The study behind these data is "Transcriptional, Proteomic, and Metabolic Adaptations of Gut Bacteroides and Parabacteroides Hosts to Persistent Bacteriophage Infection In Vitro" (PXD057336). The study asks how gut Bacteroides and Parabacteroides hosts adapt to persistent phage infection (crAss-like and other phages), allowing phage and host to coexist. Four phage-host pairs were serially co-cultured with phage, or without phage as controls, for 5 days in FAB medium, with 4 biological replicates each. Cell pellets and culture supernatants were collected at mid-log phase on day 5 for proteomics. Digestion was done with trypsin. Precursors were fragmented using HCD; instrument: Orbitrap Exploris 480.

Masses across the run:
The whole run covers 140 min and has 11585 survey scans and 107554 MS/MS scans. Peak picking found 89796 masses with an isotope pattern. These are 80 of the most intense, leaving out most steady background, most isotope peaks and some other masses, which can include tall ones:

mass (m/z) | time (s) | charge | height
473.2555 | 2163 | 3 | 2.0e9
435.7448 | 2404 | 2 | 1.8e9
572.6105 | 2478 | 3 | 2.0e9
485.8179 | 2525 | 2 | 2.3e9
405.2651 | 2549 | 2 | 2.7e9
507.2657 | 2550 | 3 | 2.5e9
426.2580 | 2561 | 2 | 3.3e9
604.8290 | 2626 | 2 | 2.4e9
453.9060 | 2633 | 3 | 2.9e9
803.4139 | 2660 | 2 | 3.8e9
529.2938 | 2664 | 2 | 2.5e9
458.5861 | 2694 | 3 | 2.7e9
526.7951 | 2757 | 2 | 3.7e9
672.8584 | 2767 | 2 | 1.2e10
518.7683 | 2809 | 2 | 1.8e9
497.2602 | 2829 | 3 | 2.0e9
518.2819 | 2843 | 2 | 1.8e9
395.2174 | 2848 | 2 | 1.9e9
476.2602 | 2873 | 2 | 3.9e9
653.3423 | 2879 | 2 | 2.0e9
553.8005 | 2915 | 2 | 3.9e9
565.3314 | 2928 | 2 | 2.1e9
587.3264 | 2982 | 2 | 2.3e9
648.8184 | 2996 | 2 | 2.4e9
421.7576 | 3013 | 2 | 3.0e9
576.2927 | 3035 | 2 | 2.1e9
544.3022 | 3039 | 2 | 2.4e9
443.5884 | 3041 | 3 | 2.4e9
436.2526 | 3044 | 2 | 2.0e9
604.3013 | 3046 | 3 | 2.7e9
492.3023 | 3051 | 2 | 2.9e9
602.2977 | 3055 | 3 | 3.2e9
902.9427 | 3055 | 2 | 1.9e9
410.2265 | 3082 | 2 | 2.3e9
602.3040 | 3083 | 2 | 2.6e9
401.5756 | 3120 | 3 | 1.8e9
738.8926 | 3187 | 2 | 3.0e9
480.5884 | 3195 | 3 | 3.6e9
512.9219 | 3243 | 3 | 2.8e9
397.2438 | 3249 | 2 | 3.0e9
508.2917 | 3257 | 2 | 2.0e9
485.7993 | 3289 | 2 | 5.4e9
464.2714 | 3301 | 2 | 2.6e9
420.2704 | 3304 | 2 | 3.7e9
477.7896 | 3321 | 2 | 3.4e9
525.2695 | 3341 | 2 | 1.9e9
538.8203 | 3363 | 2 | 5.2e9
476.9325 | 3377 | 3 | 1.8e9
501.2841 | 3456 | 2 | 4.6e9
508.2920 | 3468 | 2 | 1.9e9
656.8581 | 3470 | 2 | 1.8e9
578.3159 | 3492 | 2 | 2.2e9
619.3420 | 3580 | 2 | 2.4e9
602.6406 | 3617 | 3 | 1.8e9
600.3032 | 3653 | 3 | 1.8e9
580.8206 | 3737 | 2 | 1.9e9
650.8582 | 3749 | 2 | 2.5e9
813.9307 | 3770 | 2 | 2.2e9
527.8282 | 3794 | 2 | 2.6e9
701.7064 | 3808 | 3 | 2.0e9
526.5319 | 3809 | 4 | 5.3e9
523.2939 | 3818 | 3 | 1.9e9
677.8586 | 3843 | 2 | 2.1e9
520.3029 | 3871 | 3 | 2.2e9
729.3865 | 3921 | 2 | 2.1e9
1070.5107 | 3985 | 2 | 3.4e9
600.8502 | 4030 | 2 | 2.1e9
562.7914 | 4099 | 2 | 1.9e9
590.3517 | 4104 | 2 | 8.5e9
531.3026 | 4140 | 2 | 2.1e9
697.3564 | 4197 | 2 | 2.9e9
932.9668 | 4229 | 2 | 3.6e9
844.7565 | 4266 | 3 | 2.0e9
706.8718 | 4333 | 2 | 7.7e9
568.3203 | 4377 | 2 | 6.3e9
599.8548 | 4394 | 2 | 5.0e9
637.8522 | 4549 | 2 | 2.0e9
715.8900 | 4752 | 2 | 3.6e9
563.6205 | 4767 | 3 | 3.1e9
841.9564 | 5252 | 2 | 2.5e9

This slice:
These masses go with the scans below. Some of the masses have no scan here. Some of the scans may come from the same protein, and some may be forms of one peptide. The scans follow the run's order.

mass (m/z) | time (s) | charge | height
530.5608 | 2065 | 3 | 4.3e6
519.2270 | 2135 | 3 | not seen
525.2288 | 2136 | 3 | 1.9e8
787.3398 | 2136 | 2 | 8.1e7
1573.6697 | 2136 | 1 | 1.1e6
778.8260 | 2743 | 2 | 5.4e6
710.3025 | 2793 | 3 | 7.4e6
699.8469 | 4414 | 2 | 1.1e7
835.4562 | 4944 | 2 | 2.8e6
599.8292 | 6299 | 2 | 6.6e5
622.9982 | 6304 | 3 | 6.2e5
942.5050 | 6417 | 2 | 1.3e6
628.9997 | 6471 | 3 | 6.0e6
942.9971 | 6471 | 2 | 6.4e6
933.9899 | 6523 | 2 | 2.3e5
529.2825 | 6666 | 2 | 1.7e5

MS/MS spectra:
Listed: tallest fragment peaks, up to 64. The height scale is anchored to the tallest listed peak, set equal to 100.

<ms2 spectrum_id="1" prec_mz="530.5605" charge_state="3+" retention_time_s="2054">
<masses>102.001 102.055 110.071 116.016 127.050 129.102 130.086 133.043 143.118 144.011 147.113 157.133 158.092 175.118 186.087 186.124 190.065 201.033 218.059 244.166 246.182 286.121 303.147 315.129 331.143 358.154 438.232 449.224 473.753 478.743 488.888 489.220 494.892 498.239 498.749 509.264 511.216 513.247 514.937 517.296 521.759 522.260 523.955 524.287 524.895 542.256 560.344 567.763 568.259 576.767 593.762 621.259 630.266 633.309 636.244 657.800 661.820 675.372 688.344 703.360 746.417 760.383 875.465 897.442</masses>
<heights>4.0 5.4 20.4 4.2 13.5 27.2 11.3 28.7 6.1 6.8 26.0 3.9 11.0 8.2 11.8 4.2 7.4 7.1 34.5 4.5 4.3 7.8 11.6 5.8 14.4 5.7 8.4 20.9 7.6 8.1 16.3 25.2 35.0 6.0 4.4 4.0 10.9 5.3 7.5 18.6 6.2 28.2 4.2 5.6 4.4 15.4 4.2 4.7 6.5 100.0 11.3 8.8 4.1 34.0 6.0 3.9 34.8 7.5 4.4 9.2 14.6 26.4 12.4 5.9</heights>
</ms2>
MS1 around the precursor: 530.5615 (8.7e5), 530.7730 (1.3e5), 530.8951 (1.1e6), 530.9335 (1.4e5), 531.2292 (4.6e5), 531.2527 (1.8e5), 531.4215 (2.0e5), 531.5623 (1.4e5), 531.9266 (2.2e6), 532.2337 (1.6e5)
Possible peptides: no confident match

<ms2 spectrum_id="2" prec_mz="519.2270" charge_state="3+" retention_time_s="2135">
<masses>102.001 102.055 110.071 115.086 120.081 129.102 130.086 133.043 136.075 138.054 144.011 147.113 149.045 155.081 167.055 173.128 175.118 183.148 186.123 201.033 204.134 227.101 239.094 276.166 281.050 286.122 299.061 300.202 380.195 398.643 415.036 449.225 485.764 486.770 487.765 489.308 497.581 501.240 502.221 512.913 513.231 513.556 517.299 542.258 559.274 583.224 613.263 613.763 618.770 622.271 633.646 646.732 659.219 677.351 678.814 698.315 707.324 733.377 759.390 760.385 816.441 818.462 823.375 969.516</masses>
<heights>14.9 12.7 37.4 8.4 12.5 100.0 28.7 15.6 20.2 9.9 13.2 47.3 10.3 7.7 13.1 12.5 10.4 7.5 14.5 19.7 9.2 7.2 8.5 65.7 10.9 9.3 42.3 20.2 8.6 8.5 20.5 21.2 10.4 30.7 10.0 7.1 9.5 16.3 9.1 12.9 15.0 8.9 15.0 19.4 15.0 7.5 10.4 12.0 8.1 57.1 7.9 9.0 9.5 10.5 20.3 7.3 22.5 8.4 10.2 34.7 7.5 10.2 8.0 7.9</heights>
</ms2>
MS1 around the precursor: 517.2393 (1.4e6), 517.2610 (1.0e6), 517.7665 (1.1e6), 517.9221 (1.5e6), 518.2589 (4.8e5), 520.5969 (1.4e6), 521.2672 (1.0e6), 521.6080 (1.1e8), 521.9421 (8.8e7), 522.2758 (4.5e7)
Possible peptides: no confident match

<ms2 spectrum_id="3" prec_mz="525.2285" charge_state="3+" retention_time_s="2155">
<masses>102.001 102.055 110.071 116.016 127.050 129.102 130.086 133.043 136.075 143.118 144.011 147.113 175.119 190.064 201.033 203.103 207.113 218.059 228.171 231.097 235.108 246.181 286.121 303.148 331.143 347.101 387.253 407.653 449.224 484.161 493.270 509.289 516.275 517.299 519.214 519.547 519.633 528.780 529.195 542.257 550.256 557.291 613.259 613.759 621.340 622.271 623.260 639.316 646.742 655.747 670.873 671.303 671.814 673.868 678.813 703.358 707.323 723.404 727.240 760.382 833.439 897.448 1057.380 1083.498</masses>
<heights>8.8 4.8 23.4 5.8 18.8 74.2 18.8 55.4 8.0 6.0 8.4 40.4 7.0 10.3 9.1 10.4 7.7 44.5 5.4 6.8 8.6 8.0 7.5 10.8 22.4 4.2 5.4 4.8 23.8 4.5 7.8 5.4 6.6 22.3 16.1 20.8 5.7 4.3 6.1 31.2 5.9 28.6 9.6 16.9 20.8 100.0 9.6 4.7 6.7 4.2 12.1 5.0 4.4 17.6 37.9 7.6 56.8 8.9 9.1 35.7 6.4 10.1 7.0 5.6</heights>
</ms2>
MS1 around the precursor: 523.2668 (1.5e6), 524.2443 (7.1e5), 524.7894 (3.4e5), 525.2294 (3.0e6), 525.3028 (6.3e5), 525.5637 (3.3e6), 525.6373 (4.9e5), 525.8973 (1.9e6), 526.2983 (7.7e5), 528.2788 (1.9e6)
Possible peptides:
* C[+57.0215]GIC[+57.0215]GEHGGEPSSVK - very high
Source protein: Pyruvate, phosphate dikinase (DWX27_00465, A0A412PJ88, Bacteroides intestinalis)
Fragment annotation:
102.055	imm(E)
110.071	imm(H)
129.102	y(1)-H2O
130.086	y(1)-NH3
133.043	a(1)
147.113	y(1)
190.064	a(2)
218.059	b(2)
228.171	y(2)-H2O
246.181	y(2)
303.148	a(3)
331.143	b(3)
347.101	internal-C[+57.0215]GE
407.653	b(7)²⁺
449.224	y(9)²⁺
484.161	internal-C[+57.0215]GEH
517.299	y(5)
529.195	b(10)²⁺
542.257	y(11)²⁺
613.259	y(12)-H2O²⁺
613.759	y(12)-NH3²⁺
622.271	y(12)²⁺
655.747	b(13)-H2O²⁺
678.813	y(13)²⁺
703.358	y(7)
707.323	y(14)²⁺
760.382	y(8)
897.448	y(9)
1057.380	b(10)
1083.498	y(11)

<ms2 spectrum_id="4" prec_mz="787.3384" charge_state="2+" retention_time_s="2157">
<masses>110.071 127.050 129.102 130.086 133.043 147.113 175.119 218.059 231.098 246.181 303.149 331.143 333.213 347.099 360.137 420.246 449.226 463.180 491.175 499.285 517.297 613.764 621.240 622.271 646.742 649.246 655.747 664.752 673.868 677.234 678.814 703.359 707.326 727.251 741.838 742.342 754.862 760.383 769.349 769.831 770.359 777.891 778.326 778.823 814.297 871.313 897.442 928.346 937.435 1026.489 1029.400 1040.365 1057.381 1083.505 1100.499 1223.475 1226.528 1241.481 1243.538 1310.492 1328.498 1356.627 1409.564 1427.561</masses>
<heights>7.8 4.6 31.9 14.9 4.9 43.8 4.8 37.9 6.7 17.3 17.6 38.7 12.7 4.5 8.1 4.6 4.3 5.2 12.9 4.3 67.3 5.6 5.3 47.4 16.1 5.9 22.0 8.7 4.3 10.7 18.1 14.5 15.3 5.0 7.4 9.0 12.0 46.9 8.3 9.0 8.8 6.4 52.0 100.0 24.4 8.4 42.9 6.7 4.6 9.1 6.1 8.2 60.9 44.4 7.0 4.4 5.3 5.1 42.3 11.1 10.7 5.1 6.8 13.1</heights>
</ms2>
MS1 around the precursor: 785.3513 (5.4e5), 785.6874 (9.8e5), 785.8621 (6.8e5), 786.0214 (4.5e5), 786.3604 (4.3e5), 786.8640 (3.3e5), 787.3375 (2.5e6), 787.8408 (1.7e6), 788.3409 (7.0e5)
Same neutral mass as scan 3, at another charge and at about the same time. The peaks in common include scan 3's y(7), y(8), y(9), y(9)²⁺, y(11), y(12)²⁺, y(13)²⁺ and y(14)²⁺.
Possible peptides:
* C[+57.0215]GIC[+57.0215]GEHGGEPSSVK - very high
Source protein: Pyruvate, phosphate dikinase (DWX27_00465, A0A412PJ88, Bacteroides intestinalis)
Fragment annotation:
110.071	imm(H)
129.102	y(1)-H2O
130.086	y(1)-NH3
133.043	a(1)
147.113	y(1)
218.059	b(2)
246.181	y(2)
303.149	a(3)
331.143	b(3)
333.213	y(3)
347.099	internal-C[+57.0215]GE
420.246	y(4)
449.226	y(9)²⁺
463.180	a(4)
491.175	b(4)
499.285	y(5)-H2O
517.297	y(5)
613.764	y(12)-NH3²⁺
621.240	b(12)²⁺
622.271	y(12)²⁺
649.246	a(6)
655.747	b(13)-H2O²⁺
664.752	b(13)²⁺
677.234	b(6)
678.814	y(13)²⁺
703.359	y(7)
707.326	y(14)²⁺
760.383	y(8)
778.823	precursor-NH3²⁺
814.297	b(7)
871.313	b(8)
897.442	y(9)
928.346	b(9)
1026.489	y(10)
1057.381	b(10)
1083.505	y(11)
1243.538	y(12)
1310.492	b(13)-H2O
1328.498	b(13)
1356.627	y(13)
1409.564	b(14)-H2O
1427.561	b(14)

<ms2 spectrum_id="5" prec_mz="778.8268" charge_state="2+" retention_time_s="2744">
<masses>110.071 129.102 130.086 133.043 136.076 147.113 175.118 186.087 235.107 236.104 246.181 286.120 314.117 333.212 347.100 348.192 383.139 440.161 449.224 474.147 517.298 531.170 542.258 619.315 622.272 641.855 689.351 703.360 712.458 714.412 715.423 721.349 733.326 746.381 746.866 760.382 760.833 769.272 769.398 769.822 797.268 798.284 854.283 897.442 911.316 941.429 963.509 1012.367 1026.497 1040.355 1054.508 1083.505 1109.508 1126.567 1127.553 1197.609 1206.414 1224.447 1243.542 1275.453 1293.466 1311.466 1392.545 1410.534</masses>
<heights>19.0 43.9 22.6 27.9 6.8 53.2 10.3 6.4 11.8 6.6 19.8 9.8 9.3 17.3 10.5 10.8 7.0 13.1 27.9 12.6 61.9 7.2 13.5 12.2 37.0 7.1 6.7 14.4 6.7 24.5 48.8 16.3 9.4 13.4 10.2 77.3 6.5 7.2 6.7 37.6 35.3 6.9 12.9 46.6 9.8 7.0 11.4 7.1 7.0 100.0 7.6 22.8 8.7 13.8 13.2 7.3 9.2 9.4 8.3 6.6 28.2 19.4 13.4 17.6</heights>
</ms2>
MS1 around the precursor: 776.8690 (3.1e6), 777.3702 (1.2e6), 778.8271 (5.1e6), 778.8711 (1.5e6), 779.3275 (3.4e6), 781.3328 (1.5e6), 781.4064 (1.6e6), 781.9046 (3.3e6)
Compared with scan 4, the neutral mass is about 17.02 Da lighter. Shared peaks include that scan's y(5), y(7), y(8), y(9), y(9)²⁺, y(11), y(12) and y(12)²⁺. Shifted by that mass: scan 4's b(3) to 314.117, b(4) to 474.147, b(7) to 797.268, b(8) to 854.283, b(9) to 911.316.
Possible peptides:
* C[+39.9949]GIC[+57.0215]GEHGGEPSSVK - moderate
Source protein: Pyruvate, phosphate dikinase (DWX27_00465, A0A412PJ88, Bacteroides intestinalis), if the peptide is right
Fragment annotation:
110.071	imm(H)
129.102	y(1)-H2O
130.086	y(1)-NH3
133.043	imm(C(cam))
147.113	y(1)
246.181	y(2)
286.120	a(3)
314.117	b(3)
333.212	y(3)
347.100	internal-C[+57.0215]GE
449.224	y(9)²⁺
474.147	b(4)
517.298	y(5)
531.170	b(5)
542.258	y(11)²⁺
622.272	y(12)²⁺
703.360	y(7)
760.382	y(8)
769.272	a(7)
769.822	precursor-H2O²⁺
797.268	b(7)
854.283	b(8)
897.442	y(9)
911.316	b(9)
1040.355	b(10)
1083.505	y(11)
1224.447	b(12)
1243.542	y(12)
1293.466	b(13)-H2O
1311.466	b(13)
1410.534	b(14)

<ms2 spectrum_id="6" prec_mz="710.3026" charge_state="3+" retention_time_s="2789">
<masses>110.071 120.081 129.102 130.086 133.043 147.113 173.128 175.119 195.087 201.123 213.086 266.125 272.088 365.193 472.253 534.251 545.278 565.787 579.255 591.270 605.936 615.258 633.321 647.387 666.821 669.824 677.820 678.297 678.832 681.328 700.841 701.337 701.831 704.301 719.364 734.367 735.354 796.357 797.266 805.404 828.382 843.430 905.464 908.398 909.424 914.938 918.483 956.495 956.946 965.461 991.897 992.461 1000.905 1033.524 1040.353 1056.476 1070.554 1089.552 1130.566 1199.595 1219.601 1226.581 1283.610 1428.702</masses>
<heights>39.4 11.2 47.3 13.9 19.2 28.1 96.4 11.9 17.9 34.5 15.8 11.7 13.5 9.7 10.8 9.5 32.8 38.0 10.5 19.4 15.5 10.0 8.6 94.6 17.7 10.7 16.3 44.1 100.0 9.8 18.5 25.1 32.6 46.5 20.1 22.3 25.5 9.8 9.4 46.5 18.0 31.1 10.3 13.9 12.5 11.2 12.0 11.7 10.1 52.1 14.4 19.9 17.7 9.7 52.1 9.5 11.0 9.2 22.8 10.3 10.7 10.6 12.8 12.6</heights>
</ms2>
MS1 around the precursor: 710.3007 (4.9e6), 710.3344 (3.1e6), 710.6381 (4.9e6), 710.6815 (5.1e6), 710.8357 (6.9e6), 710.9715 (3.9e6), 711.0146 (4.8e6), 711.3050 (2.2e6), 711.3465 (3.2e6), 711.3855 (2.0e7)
Possible peptides:
* C[+39.9949]GIC[+57.0215]GEHGGEPSSVKFC[+57.0215]HK - moderate
Source protein: Pyruvate, phosphate dikinase (DWX27_00465, A0A412PJ88, Bacteroides intestinalis), if the peptide is right
Fragment annotation:
110.071	imm(H)
120.081	imm(F)
129.102	y(1)-H2O
130.086	y(1)-NH3
133.043	imm(C(cam))
147.113	y(1)
545.278	y(9)²⁺
591.270	y(4)
605.936	y(16)³⁺
666.821	y(12)²⁺
704.301	precursor-H2O³⁺
719.364	y(5)
735.354	y(13)²⁺
797.266	b(7)
828.382	y(15)²⁺
905.464	y(7)
908.398	y(16)²⁺
991.897	b(18)²⁺
1040.353	b(10)
1089.552	y(9)

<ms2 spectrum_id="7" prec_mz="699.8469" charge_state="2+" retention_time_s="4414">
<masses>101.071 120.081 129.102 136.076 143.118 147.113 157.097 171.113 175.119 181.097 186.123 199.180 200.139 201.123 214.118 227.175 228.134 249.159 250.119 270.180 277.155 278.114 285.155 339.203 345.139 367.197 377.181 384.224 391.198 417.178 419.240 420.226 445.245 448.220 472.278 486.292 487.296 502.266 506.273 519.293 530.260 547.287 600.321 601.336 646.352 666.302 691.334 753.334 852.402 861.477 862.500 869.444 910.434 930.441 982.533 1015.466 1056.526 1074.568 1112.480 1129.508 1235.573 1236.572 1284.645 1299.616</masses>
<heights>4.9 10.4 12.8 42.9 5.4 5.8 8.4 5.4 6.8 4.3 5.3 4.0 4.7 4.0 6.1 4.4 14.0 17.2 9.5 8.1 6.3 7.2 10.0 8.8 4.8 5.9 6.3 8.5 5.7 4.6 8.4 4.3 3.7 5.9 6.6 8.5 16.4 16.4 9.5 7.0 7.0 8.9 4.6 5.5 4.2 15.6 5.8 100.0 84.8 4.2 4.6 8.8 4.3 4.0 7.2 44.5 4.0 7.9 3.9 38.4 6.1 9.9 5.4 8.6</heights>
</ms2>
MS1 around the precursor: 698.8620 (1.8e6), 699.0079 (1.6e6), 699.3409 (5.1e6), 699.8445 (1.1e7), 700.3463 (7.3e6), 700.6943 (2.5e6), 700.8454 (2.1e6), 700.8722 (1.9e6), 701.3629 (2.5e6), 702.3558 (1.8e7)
Possible peptides:
* VGLNYVSC[+57.0215]SPFR - very high
Source protein: Pyruvate, phosphate dikinase (DWX27_00465, A0A412PJ88, Bacteroides intestinalis)
Fragment annotation:
120.081	imm(F)
129.102	a(2)
136.076	imm(Y)
143.118	internal-GL-CO
157.097	b(2)
171.113	internal-GL
175.119	y(1)
200.139	internal-LN-CO
228.134	internal-LN
250.119	internal-NY-CO
270.180	b(3)
278.114	internal-NY
285.155	internal-GLN
367.197	b(4)-NH3
377.181	internal-NYV
384.224	b(4)
391.198	internal-LNY
419.240	y(3)
448.220	internal-GLNY
506.273	y(4)
519.293	a(5)
530.260	b(5)-NH3
547.287	b(5)
646.352	b(6)
666.302	y(5)
691.334	precursor-NH3²⁺
753.334	y(6)
852.402	y(7)
1015.466	y(8)
1112.480	y(9)-NH3
1129.508	y(9)
1299.616	y(11)

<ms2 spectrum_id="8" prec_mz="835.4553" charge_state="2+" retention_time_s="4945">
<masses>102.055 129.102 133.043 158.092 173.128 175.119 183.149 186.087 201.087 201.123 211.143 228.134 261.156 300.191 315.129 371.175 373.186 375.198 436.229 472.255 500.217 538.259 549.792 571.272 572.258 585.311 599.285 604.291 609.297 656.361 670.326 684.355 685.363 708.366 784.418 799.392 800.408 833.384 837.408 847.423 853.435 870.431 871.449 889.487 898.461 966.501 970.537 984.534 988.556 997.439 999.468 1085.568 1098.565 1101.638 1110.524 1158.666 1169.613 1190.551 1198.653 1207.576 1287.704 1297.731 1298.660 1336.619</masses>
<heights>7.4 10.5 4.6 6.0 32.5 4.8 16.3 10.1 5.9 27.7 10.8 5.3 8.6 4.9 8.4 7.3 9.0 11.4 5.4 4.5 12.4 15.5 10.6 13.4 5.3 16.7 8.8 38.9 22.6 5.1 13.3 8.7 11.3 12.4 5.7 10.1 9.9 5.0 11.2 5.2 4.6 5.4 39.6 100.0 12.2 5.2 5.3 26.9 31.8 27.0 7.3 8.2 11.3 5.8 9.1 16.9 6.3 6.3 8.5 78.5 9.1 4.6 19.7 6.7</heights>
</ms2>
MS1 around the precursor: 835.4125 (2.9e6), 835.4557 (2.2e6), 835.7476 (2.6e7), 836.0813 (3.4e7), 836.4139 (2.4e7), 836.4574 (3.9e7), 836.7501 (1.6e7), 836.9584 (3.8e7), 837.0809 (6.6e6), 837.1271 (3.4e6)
Possible peptides:
* PFQVLDQNGVGQLVR - high
Source protein: Pyruvate, phosphate dikinase (DWX27_00465, A0A412PJ88, Bacteroides intestinalis)
Fragment annotation:
158.092	y(1)-NH3
175.119	y(1)
373.186	b(3)
472.255	b(4)
970.537	y(9)
1085.568	y(10)
1098.565	b(10)
1198.653	y(11)
1297.731	y(12)

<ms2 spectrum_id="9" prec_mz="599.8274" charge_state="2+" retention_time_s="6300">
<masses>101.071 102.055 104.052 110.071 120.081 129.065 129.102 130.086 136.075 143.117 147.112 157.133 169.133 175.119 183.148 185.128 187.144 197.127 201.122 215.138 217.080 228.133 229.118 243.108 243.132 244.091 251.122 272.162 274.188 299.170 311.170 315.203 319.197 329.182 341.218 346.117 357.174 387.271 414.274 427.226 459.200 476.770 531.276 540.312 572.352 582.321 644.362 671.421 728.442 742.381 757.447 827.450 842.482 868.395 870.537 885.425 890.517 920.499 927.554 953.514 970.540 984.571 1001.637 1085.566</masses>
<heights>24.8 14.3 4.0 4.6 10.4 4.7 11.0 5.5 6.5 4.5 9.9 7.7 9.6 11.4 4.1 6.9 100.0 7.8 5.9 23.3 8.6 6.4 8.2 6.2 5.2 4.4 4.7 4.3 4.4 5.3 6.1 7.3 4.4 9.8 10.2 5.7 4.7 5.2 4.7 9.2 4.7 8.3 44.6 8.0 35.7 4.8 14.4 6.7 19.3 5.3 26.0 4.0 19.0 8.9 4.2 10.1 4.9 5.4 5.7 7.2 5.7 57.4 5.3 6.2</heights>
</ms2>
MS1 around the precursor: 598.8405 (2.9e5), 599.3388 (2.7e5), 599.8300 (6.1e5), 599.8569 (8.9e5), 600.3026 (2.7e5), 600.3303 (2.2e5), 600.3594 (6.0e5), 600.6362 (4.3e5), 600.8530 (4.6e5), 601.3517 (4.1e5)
Relative to scan 8, the neutral mass is about 471.26 Da lighter. Recurring here: scan 8's y(1), y(9) and y(10).
Possible peptides:
* LDQNGVGQLVR - very high
Source protein: Pyruvate, phosphate dikinase (DWX27_00465, A0A412PJ88, Bacteroides intestinalis)
Fragment annotation:
101.071	imm(Q)
175.119	y(1)
201.122	a(2)
229.118	b(2)
274.188	y(2)
299.170	internal-GQL
329.182	a(3)
341.218	internal-QLV
357.174	b(3)
387.271	y(3)
572.352	y(5)
671.421	y(6)
728.442	y(7)
842.482	y(8)
953.514	y(9)-NH3
970.540	y(9)
1085.566	y(10)

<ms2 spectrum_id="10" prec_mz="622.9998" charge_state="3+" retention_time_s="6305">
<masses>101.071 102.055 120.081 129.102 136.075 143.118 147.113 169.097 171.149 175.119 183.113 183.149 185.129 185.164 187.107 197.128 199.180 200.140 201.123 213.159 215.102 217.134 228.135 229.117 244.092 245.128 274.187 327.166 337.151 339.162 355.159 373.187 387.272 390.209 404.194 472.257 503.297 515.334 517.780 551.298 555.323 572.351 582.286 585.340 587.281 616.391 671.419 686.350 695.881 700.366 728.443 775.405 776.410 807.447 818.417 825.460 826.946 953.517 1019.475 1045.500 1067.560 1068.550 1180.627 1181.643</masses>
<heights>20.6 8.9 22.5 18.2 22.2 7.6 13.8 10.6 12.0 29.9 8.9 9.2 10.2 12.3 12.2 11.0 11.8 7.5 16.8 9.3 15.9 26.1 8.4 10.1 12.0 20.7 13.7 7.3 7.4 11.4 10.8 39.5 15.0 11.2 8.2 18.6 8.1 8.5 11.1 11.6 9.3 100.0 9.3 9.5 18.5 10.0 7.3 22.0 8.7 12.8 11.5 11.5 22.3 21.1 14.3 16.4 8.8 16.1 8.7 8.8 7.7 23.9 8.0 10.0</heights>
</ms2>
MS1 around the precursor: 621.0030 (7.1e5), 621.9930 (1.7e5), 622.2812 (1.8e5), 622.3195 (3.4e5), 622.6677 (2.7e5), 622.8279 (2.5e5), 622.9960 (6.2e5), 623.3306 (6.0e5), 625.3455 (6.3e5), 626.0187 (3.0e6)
Possible peptides:
* VDPFQVLDQN[-17.0265]GVGQLVR - low
Source protein: Pyruvate, phosphate dikinase (DWX27_00465, A0A412PJ88, Bacteroides intestinalis), if the peptide is right
Fragment annotation:
101.071	imm(Q)
120.081	imm(F)
175.119	y(1)
185.164	internal-VL-CO
187.107	a(2)
200.140	internal-QV-CO
201.123	internal-LD-CO
213.159	internal-VL
215.102	b(2)
217.134	internal-PF-CO
228.135	internal-QV
229.117	internal-LD
244.092	internal-DQ
245.128	internal-PF
274.187	y(2)
373.187	internal-PFQ
387.272	y(3)
472.257	internal-PFQV
515.334	y(4)
555.323	y(5)-NH3
572.351	y(5)
585.340	internal-PFQVL
587.281	b(5)
671.419	y(6)
686.350	b(6)
695.881	y(13)-H2O²⁺
700.366	internal-PFQVLD
728.443	y(7)
825.460	y(8)
826.946	y(15)²⁺
953.517	y(9)
1068.550	y(10)

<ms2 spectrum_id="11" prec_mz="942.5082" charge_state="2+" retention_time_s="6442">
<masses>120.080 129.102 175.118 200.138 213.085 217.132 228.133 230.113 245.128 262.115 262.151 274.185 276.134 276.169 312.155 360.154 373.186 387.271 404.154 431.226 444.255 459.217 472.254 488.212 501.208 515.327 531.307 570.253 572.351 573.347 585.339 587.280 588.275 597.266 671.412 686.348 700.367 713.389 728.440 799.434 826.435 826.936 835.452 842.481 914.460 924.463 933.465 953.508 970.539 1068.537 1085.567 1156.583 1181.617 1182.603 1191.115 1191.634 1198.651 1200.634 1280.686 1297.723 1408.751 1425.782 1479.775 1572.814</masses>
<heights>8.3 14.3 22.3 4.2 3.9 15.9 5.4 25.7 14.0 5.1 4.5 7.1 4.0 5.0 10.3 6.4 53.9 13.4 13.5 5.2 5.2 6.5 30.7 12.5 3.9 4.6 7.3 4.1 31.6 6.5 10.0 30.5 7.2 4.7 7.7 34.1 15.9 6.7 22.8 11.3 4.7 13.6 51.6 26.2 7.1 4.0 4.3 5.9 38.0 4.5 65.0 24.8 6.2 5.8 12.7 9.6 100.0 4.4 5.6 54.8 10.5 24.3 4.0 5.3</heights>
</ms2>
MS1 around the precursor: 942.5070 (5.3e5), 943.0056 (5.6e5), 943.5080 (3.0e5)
Relative to scan 8, this peptide measures about 214.11 Da heavier. Recurring here: scan 8's y(1), y(9), y(10), y(11) and y(12). Moved by the same mass: scan 8's b(3) to 587.280 (b(5) here), b(4) to 686.348 (b(6) here).
Possible peptides:
* VDPFQVLDQNGVGQLVR - high
Source protein: Pyruvate, phosphate dikinase (DWX27_00465, A0A412PJ88, Bacteroides intestinalis)
Fragment annotation:
120.080	imm(F)
175.118	y(1)
200.138	internal-QV-CO
213.085	internal-DP
217.132	internal-PF-CO
228.133	internal-QV
245.128	internal-PF
274.185	y(2)
276.134	internal-FQ
312.155	b(3)
360.154	internal-DPF
373.186	internal-PFQ
387.271	y(3)
431.226	a(4)
459.217	b(4)
472.254	internal-PFQV
488.212	internal-DPFQ
515.327	y(4)
570.253	b(5)-NH3
572.351	y(5)
585.339	internal-PFQVL
587.280	b(5)
671.412	y(6)
686.348	b(6)
700.367	internal-PFQVLD
713.389	y(13)²⁺
728.440	y(7)
799.434	b(7)
826.936	y(15)-NH3²⁺
835.452	y(15)²⁺
842.481	y(8)
914.460	b(8)
953.508	y(9)-NH3
970.539	y(9)
1068.537	y(10)-NH3
1085.567	y(10)
1181.617	y(11)-NH3
1198.651	y(11)
1280.686	y(12)-NH3
1297.723	y(12)
1408.751	y(13)-NH3
1425.782	y(13)

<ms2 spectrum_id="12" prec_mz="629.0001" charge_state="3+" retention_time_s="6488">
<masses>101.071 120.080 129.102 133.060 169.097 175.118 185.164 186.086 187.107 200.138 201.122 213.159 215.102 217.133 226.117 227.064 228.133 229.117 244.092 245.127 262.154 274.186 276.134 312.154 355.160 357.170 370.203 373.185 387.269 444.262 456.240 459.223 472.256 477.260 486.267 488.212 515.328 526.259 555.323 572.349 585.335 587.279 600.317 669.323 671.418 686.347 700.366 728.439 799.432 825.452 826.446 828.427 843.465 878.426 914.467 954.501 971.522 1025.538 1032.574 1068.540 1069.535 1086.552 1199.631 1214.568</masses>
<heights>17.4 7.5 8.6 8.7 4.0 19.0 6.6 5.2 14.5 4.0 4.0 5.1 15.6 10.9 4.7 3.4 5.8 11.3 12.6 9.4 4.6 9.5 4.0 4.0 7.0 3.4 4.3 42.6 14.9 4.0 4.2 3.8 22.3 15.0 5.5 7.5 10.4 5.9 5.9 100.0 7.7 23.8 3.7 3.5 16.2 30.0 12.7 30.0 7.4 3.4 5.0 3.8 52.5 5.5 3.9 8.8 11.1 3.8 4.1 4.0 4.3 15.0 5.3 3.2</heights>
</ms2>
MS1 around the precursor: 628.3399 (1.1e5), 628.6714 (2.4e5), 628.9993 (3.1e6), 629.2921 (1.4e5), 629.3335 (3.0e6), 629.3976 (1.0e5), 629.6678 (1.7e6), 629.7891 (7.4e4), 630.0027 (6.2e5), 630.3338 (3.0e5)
Against scan 11, the neutral mass is about 0.98 Da heavier. Shared peaks include that scan's b(8), y(1), y(2), y(3), y(4), y(5), y(6) and y(7). Shifted by that mass: that scan's y(8) to 843.465, y(9) to 971.522, y(10) to 1086.552, y(11) to 1199.631.
Possible peptides:
* VDPFQVLDQN[+0.9840]GVGQLVR - very high
Source protein: Pyruvate, phosphate dikinase (DWX27_00465, A0A412PJ88, Bacteroides intestinalis)
Fragment annotation:
101.071	imm(Q)
120.080	imm(F)
175.118	y(1)
185.164	internal-VL-CO
186.086	internal-GQ
187.107	a(2)
200.138	internal-QV-CO
201.122	internal-LD-CO
213.159	internal-VL
215.102	b(2)
217.133	internal-PF-CO
228.133	internal-QV
229.117	internal-LD
244.092	internal-DQ
245.127	internal-PF
274.186	y(2)
276.134	internal-FQ
312.154	b(3)
373.185	internal-PFQ
387.269	y(3)
459.223	b(4)
472.256	internal-PFQV
486.267	y(9)²⁺
488.212	internal-DPFQ
515.328	y(4)
555.323	y(5)-NH3
572.349	y(5)
585.335	internal-PFQVL
587.279	b(5)
600.317	y(11)²⁺
669.323	b(6)-NH3
671.418	y(6)
686.347	b(6)
700.366	internal-PFQVLD
728.439	y(7)
799.432	b(7)
826.446	y(8)-NH3
843.465	y(8)
914.467	b(8)
954.501	y(9)-NH3
971.522	y(9)
1068.540	y(10)-H2O
1069.535	y(10)-H2O isotope
1086.552	y(10)
1199.631	y(11)
1214.568	b(11)

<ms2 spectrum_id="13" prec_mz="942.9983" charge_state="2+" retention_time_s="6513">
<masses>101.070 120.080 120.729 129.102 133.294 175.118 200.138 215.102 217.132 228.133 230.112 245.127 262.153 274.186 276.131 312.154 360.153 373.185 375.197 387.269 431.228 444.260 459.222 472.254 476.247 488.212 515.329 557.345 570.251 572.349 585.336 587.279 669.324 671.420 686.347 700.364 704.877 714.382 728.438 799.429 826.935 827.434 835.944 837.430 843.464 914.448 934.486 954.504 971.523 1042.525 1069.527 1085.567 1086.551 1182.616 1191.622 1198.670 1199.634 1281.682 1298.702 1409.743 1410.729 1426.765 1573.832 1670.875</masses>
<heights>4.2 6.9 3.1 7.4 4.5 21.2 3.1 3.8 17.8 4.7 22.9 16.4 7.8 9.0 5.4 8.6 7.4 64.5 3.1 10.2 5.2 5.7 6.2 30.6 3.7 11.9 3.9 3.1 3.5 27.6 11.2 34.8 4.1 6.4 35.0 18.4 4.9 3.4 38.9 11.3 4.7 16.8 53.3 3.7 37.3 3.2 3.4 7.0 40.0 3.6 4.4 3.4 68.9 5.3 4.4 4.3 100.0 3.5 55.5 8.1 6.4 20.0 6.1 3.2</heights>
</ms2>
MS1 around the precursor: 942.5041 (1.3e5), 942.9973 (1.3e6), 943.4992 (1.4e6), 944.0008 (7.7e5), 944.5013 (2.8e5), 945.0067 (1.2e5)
The same neutral mass as scan 12, in a different charge state and at about the same time. The peaks in common include scan 12's y(4), y(5), y(6), y(7), y(8), y(9), y(10) and y(11).
Possible peptides:
* VDPFQVLDQN[+0.9840]GVGQLVR - very high
Source protein: Pyruvate, phosphate dikinase (DWX27_00465, A0A412PJ88, Bacteroides intestinalis)
Fragment annotation:
101.070	imm(Q)
120.080	imm(F)
175.118	y(1)
200.138	internal-QV-CO
215.102	b(2)
217.132	internal-PF-CO
228.133	internal-QV
245.127	internal-PF
274.186	y(2)
276.131	internal-FQ
312.154	b(3)
360.153	internal-DPF
373.185	internal-PFQ
387.269	y(3)
431.228	a(4)
459.222	b(4)
472.254	internal-PFQV
488.212	internal-DPFQ
515.329	y(4)
570.251	b(5)-NH3
572.349	y(5)
585.336	internal-PFQVL
587.279	b(5)
669.324	b(6)-NH3
671.420	y(6)
686.347	b(6)
700.364	internal-PFQVLD
704.877	y(13)-H2O²⁺
728.438	y(7)
799.429	b(7)
826.935	y(15)-H2O²⁺
827.434	y(15)-NH3²⁺
835.944	y(15)²⁺
843.464	y(8)
934.486	precursor-NH3²⁺
954.504	y(9)-NH3
971.523	y(9)
1042.525	b(9)
1069.527	y(10)-NH3
1086.551	y(10)
1182.616	y(11)-NH3
1199.634	y(11)
1281.682	y(12)-NH3
1298.702	y(12)
1409.743	y(13)-NH3
1426.765	y(13)
1573.832	y(14)
1670.875	y(15)

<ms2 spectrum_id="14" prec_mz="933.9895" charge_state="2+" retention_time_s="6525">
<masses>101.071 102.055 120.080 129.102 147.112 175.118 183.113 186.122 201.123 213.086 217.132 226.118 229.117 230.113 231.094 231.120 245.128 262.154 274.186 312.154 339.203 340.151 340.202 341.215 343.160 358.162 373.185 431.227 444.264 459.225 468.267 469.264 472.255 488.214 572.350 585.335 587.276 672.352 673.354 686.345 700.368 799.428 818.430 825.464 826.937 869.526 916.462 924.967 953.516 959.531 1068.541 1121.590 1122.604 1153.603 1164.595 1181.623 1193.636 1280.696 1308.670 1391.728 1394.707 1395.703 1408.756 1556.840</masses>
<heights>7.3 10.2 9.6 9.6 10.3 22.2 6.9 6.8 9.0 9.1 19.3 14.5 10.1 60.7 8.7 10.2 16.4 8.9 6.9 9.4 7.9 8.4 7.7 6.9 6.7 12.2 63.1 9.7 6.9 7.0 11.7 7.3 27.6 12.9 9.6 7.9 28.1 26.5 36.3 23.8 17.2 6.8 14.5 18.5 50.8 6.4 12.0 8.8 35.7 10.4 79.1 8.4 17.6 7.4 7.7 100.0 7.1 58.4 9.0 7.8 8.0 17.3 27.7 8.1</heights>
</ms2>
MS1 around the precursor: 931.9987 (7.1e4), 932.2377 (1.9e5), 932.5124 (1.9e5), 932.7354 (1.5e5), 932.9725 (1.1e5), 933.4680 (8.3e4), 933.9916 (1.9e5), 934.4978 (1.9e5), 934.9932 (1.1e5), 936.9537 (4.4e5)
Relative to scan 11, this peptide measures about 17.04 Da lighter. Recurring here: scan 11's b(3), b(4), b(5), b(6), b(7), y(1), y(2) and y(5). Moved by the same mass: scan 11's y(9) to 953.516, y(10) to 1068.541, y(11) to 1181.623, y(12) to 1280.696, y(13) to 1408.756.
Possible peptides:
* VDPFQVLDQN[-17.0265]GVGQLVR - moderate
Source protein: Pyruvate, phosphate dikinase (DWX27_00465, A0A412PJ88, Bacteroides intestinalis), if the peptide is right
Fragment annotation:
101.071	imm(Q)
120.080	imm(F)
175.118	y(1)
201.123	internal-LD-CO
213.086	internal-DP
217.132	internal-PF-CO
229.117	internal-LD
245.128	internal-PF
274.186	y(2)
312.154	b(3)
341.215	internal-QVL
373.185	internal-PFQ
431.227	a(4)
459.225	b(4)
472.255	internal-PFQV
488.214	internal-DPFQ
572.350	y(5)
585.335	internal-PFQVL
587.276	b(5)
686.345	b(6)
700.368	internal-PFQVLD
799.428	b(7)
818.430	y(15)-NH3²⁺
825.464	y(8)
826.937	y(15)²⁺
924.967	precursor-H2O²⁺
953.516	y(9)
1068.541	y(10)
1164.595	y(11)-NH3
1181.623	y(11)
1280.696	y(12)
1391.728	y(13)-NH3
1408.756	y(13)

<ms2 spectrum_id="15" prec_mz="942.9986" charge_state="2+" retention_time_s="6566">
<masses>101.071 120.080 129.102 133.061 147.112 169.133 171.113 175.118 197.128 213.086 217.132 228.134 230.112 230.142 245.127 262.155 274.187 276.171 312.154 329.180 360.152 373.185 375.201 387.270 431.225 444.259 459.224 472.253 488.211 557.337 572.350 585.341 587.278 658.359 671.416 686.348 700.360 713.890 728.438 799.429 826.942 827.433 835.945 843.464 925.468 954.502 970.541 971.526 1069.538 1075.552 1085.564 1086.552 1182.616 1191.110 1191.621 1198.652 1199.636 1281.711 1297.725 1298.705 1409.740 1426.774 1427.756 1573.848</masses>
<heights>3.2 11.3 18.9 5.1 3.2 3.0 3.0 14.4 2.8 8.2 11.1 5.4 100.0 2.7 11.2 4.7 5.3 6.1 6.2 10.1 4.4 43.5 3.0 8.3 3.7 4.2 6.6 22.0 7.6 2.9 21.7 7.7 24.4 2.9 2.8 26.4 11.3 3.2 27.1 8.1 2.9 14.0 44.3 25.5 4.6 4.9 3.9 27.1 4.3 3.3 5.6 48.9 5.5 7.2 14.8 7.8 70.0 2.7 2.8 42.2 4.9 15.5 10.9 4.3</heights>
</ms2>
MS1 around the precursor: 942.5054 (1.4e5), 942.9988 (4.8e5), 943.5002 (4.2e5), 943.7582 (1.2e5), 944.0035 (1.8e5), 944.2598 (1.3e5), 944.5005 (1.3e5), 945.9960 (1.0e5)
Same precursor as scan 13. Recurring here: that scan's y(8), y(9), y(10), y(11), y(12), y(13), y(14) and y(15)²⁺.
Possible peptides:
* VDPFQVLDQN[+0.9840]GVGQLVR - very high
Source protein: Pyruvate, phosphate dikinase (DWX27_00465, A0A412PJ88, Bacteroides intestinalis)
Fragment annotation:
101.071	imm(Q)
120.080	imm(F)
175.118	y(1)
213.086	internal-DP
217.132	internal-PF-CO
228.134	internal-QV
245.127	internal-PF
274.187	y(2)
312.154	b(3)
360.152	internal-DPF
373.185	internal-PFQ
375.201	internal-FQV
387.270	y(3)
431.225	a(4)
459.224	b(4)
472.253	internal-PFQV
488.211	internal-DPFQ
572.350	y(5)
585.341	internal-PFQVL
587.278	b(5)
658.359	a(6)
671.416	y(6)
686.348	b(6)
700.360	internal-PFQVLD
713.890	y(13)²⁺
728.438	y(7)
799.429	b(7)
826.942	y(15)-H2O²⁺
827.433	y(15)-NH3²⁺
835.945	y(15)²⁺
843.464	y(8)
954.502	y(9)-NH3
971.526	y(9)
1069.538	y(10)-NH3
1086.552	y(10)
1182.616	y(11)-NH3
1199.636	y(11)
1298.705	y(12)
1409.740	y(13)-NH3
1426.774	y(13)
1573.848	y(14)

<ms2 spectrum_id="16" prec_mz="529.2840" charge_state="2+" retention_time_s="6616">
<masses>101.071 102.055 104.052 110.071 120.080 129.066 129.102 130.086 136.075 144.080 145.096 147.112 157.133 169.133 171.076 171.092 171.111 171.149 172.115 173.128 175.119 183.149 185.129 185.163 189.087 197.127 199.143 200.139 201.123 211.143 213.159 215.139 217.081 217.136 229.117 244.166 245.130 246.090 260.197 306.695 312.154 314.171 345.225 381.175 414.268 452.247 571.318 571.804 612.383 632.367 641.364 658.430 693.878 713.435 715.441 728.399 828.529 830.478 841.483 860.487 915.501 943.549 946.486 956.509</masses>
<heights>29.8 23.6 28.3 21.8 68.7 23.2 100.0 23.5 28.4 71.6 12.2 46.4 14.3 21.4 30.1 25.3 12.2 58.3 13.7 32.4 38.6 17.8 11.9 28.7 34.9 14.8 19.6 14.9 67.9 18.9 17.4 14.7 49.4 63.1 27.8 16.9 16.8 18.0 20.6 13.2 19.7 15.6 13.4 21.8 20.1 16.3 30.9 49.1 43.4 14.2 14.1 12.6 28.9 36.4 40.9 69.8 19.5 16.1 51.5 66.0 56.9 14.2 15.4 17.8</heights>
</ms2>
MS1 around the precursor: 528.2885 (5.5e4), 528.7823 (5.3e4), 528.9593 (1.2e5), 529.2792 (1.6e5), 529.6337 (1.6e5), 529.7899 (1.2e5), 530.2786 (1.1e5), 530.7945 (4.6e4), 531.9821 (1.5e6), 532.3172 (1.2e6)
Possible peptides: unknown

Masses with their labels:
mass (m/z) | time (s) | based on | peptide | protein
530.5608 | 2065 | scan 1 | unknown | -
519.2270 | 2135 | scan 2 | unknown | -
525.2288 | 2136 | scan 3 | C[+57.0215]GIC[+57.0215]GEHGGEPSSVK | Pyruvate, phosphate dikinase (A0A412PJ88)
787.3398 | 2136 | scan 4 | C[+57.0215]GIC[+57.0215]GEHGGEPSSVK | Pyruvate, phosphate dikinase (A0A412PJ88)
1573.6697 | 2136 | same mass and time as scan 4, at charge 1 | C[+57.0215]GIC[+57.0215]GEHGGEPSSVK | Pyruvate, phosphate dikinase (A0A412PJ88)
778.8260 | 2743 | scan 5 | C[+39.9949]GIC[+57.0215]GEHGGEPSSVK (uncertain) | Pyruvate, phosphate dikinase (A0A412PJ88), if the peptide is right
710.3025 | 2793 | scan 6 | C[+39.9949]GIC[+57.0215]GEHGGEPSSVKFC[+57.0215]HK (uncertain) | Pyruvate, phosphate dikinase (A0A412PJ88), if the peptide is right
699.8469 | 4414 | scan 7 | VGLNYVSC[+57.0215]SPFR | Pyruvate, phosphate dikinase (A0A412PJ88)
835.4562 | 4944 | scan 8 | PFQVLDQNGVGQLVR | Pyruvate, phosphate dikinase (A0A412PJ88)
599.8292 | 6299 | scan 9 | LDQNGVGQLVR | Pyruvate, phosphate dikinase (A0A412PJ88)
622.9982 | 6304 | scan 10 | VDPFQVLDQN[-17.0265]GVGQLVR (only a guess) | Pyruvate, phosphate dikinase (A0A412PJ88), if the peptide is right
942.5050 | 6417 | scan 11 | VDPFQVLDQNGVGQLVR | Pyruvate, phosphate dikinase (A0A412PJ88)
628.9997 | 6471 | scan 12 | VDPFQVLDQN[+0.9840]GVGQLVR | Pyruvate, phosphate dikinase (A0A412PJ88)
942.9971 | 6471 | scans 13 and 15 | VDPFQVLDQN[+0.9840]GVGQLVR | Pyruvate, phosphate dikinase (A0A412PJ88)
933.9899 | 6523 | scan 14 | VDPFQVLDQN[-17.0265]GVGQLVR (uncertain) | Pyruvate, phosphate dikinase (A0A412PJ88), if the peptide is right
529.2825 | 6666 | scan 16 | unknown | -

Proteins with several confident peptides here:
- Scans 3, 4, 7, 8, 9, 11, 12, 13 and 15: 5 peptides of Pyruvate, phosphate dikinase (DWX27_00465, A0A412PJ88, Bacteroides intestinalis). These scans cover residues 830-846, 861-875 and 880-891 of its 908 residues. Scans 5, 6, 10 and 14 may belong here too.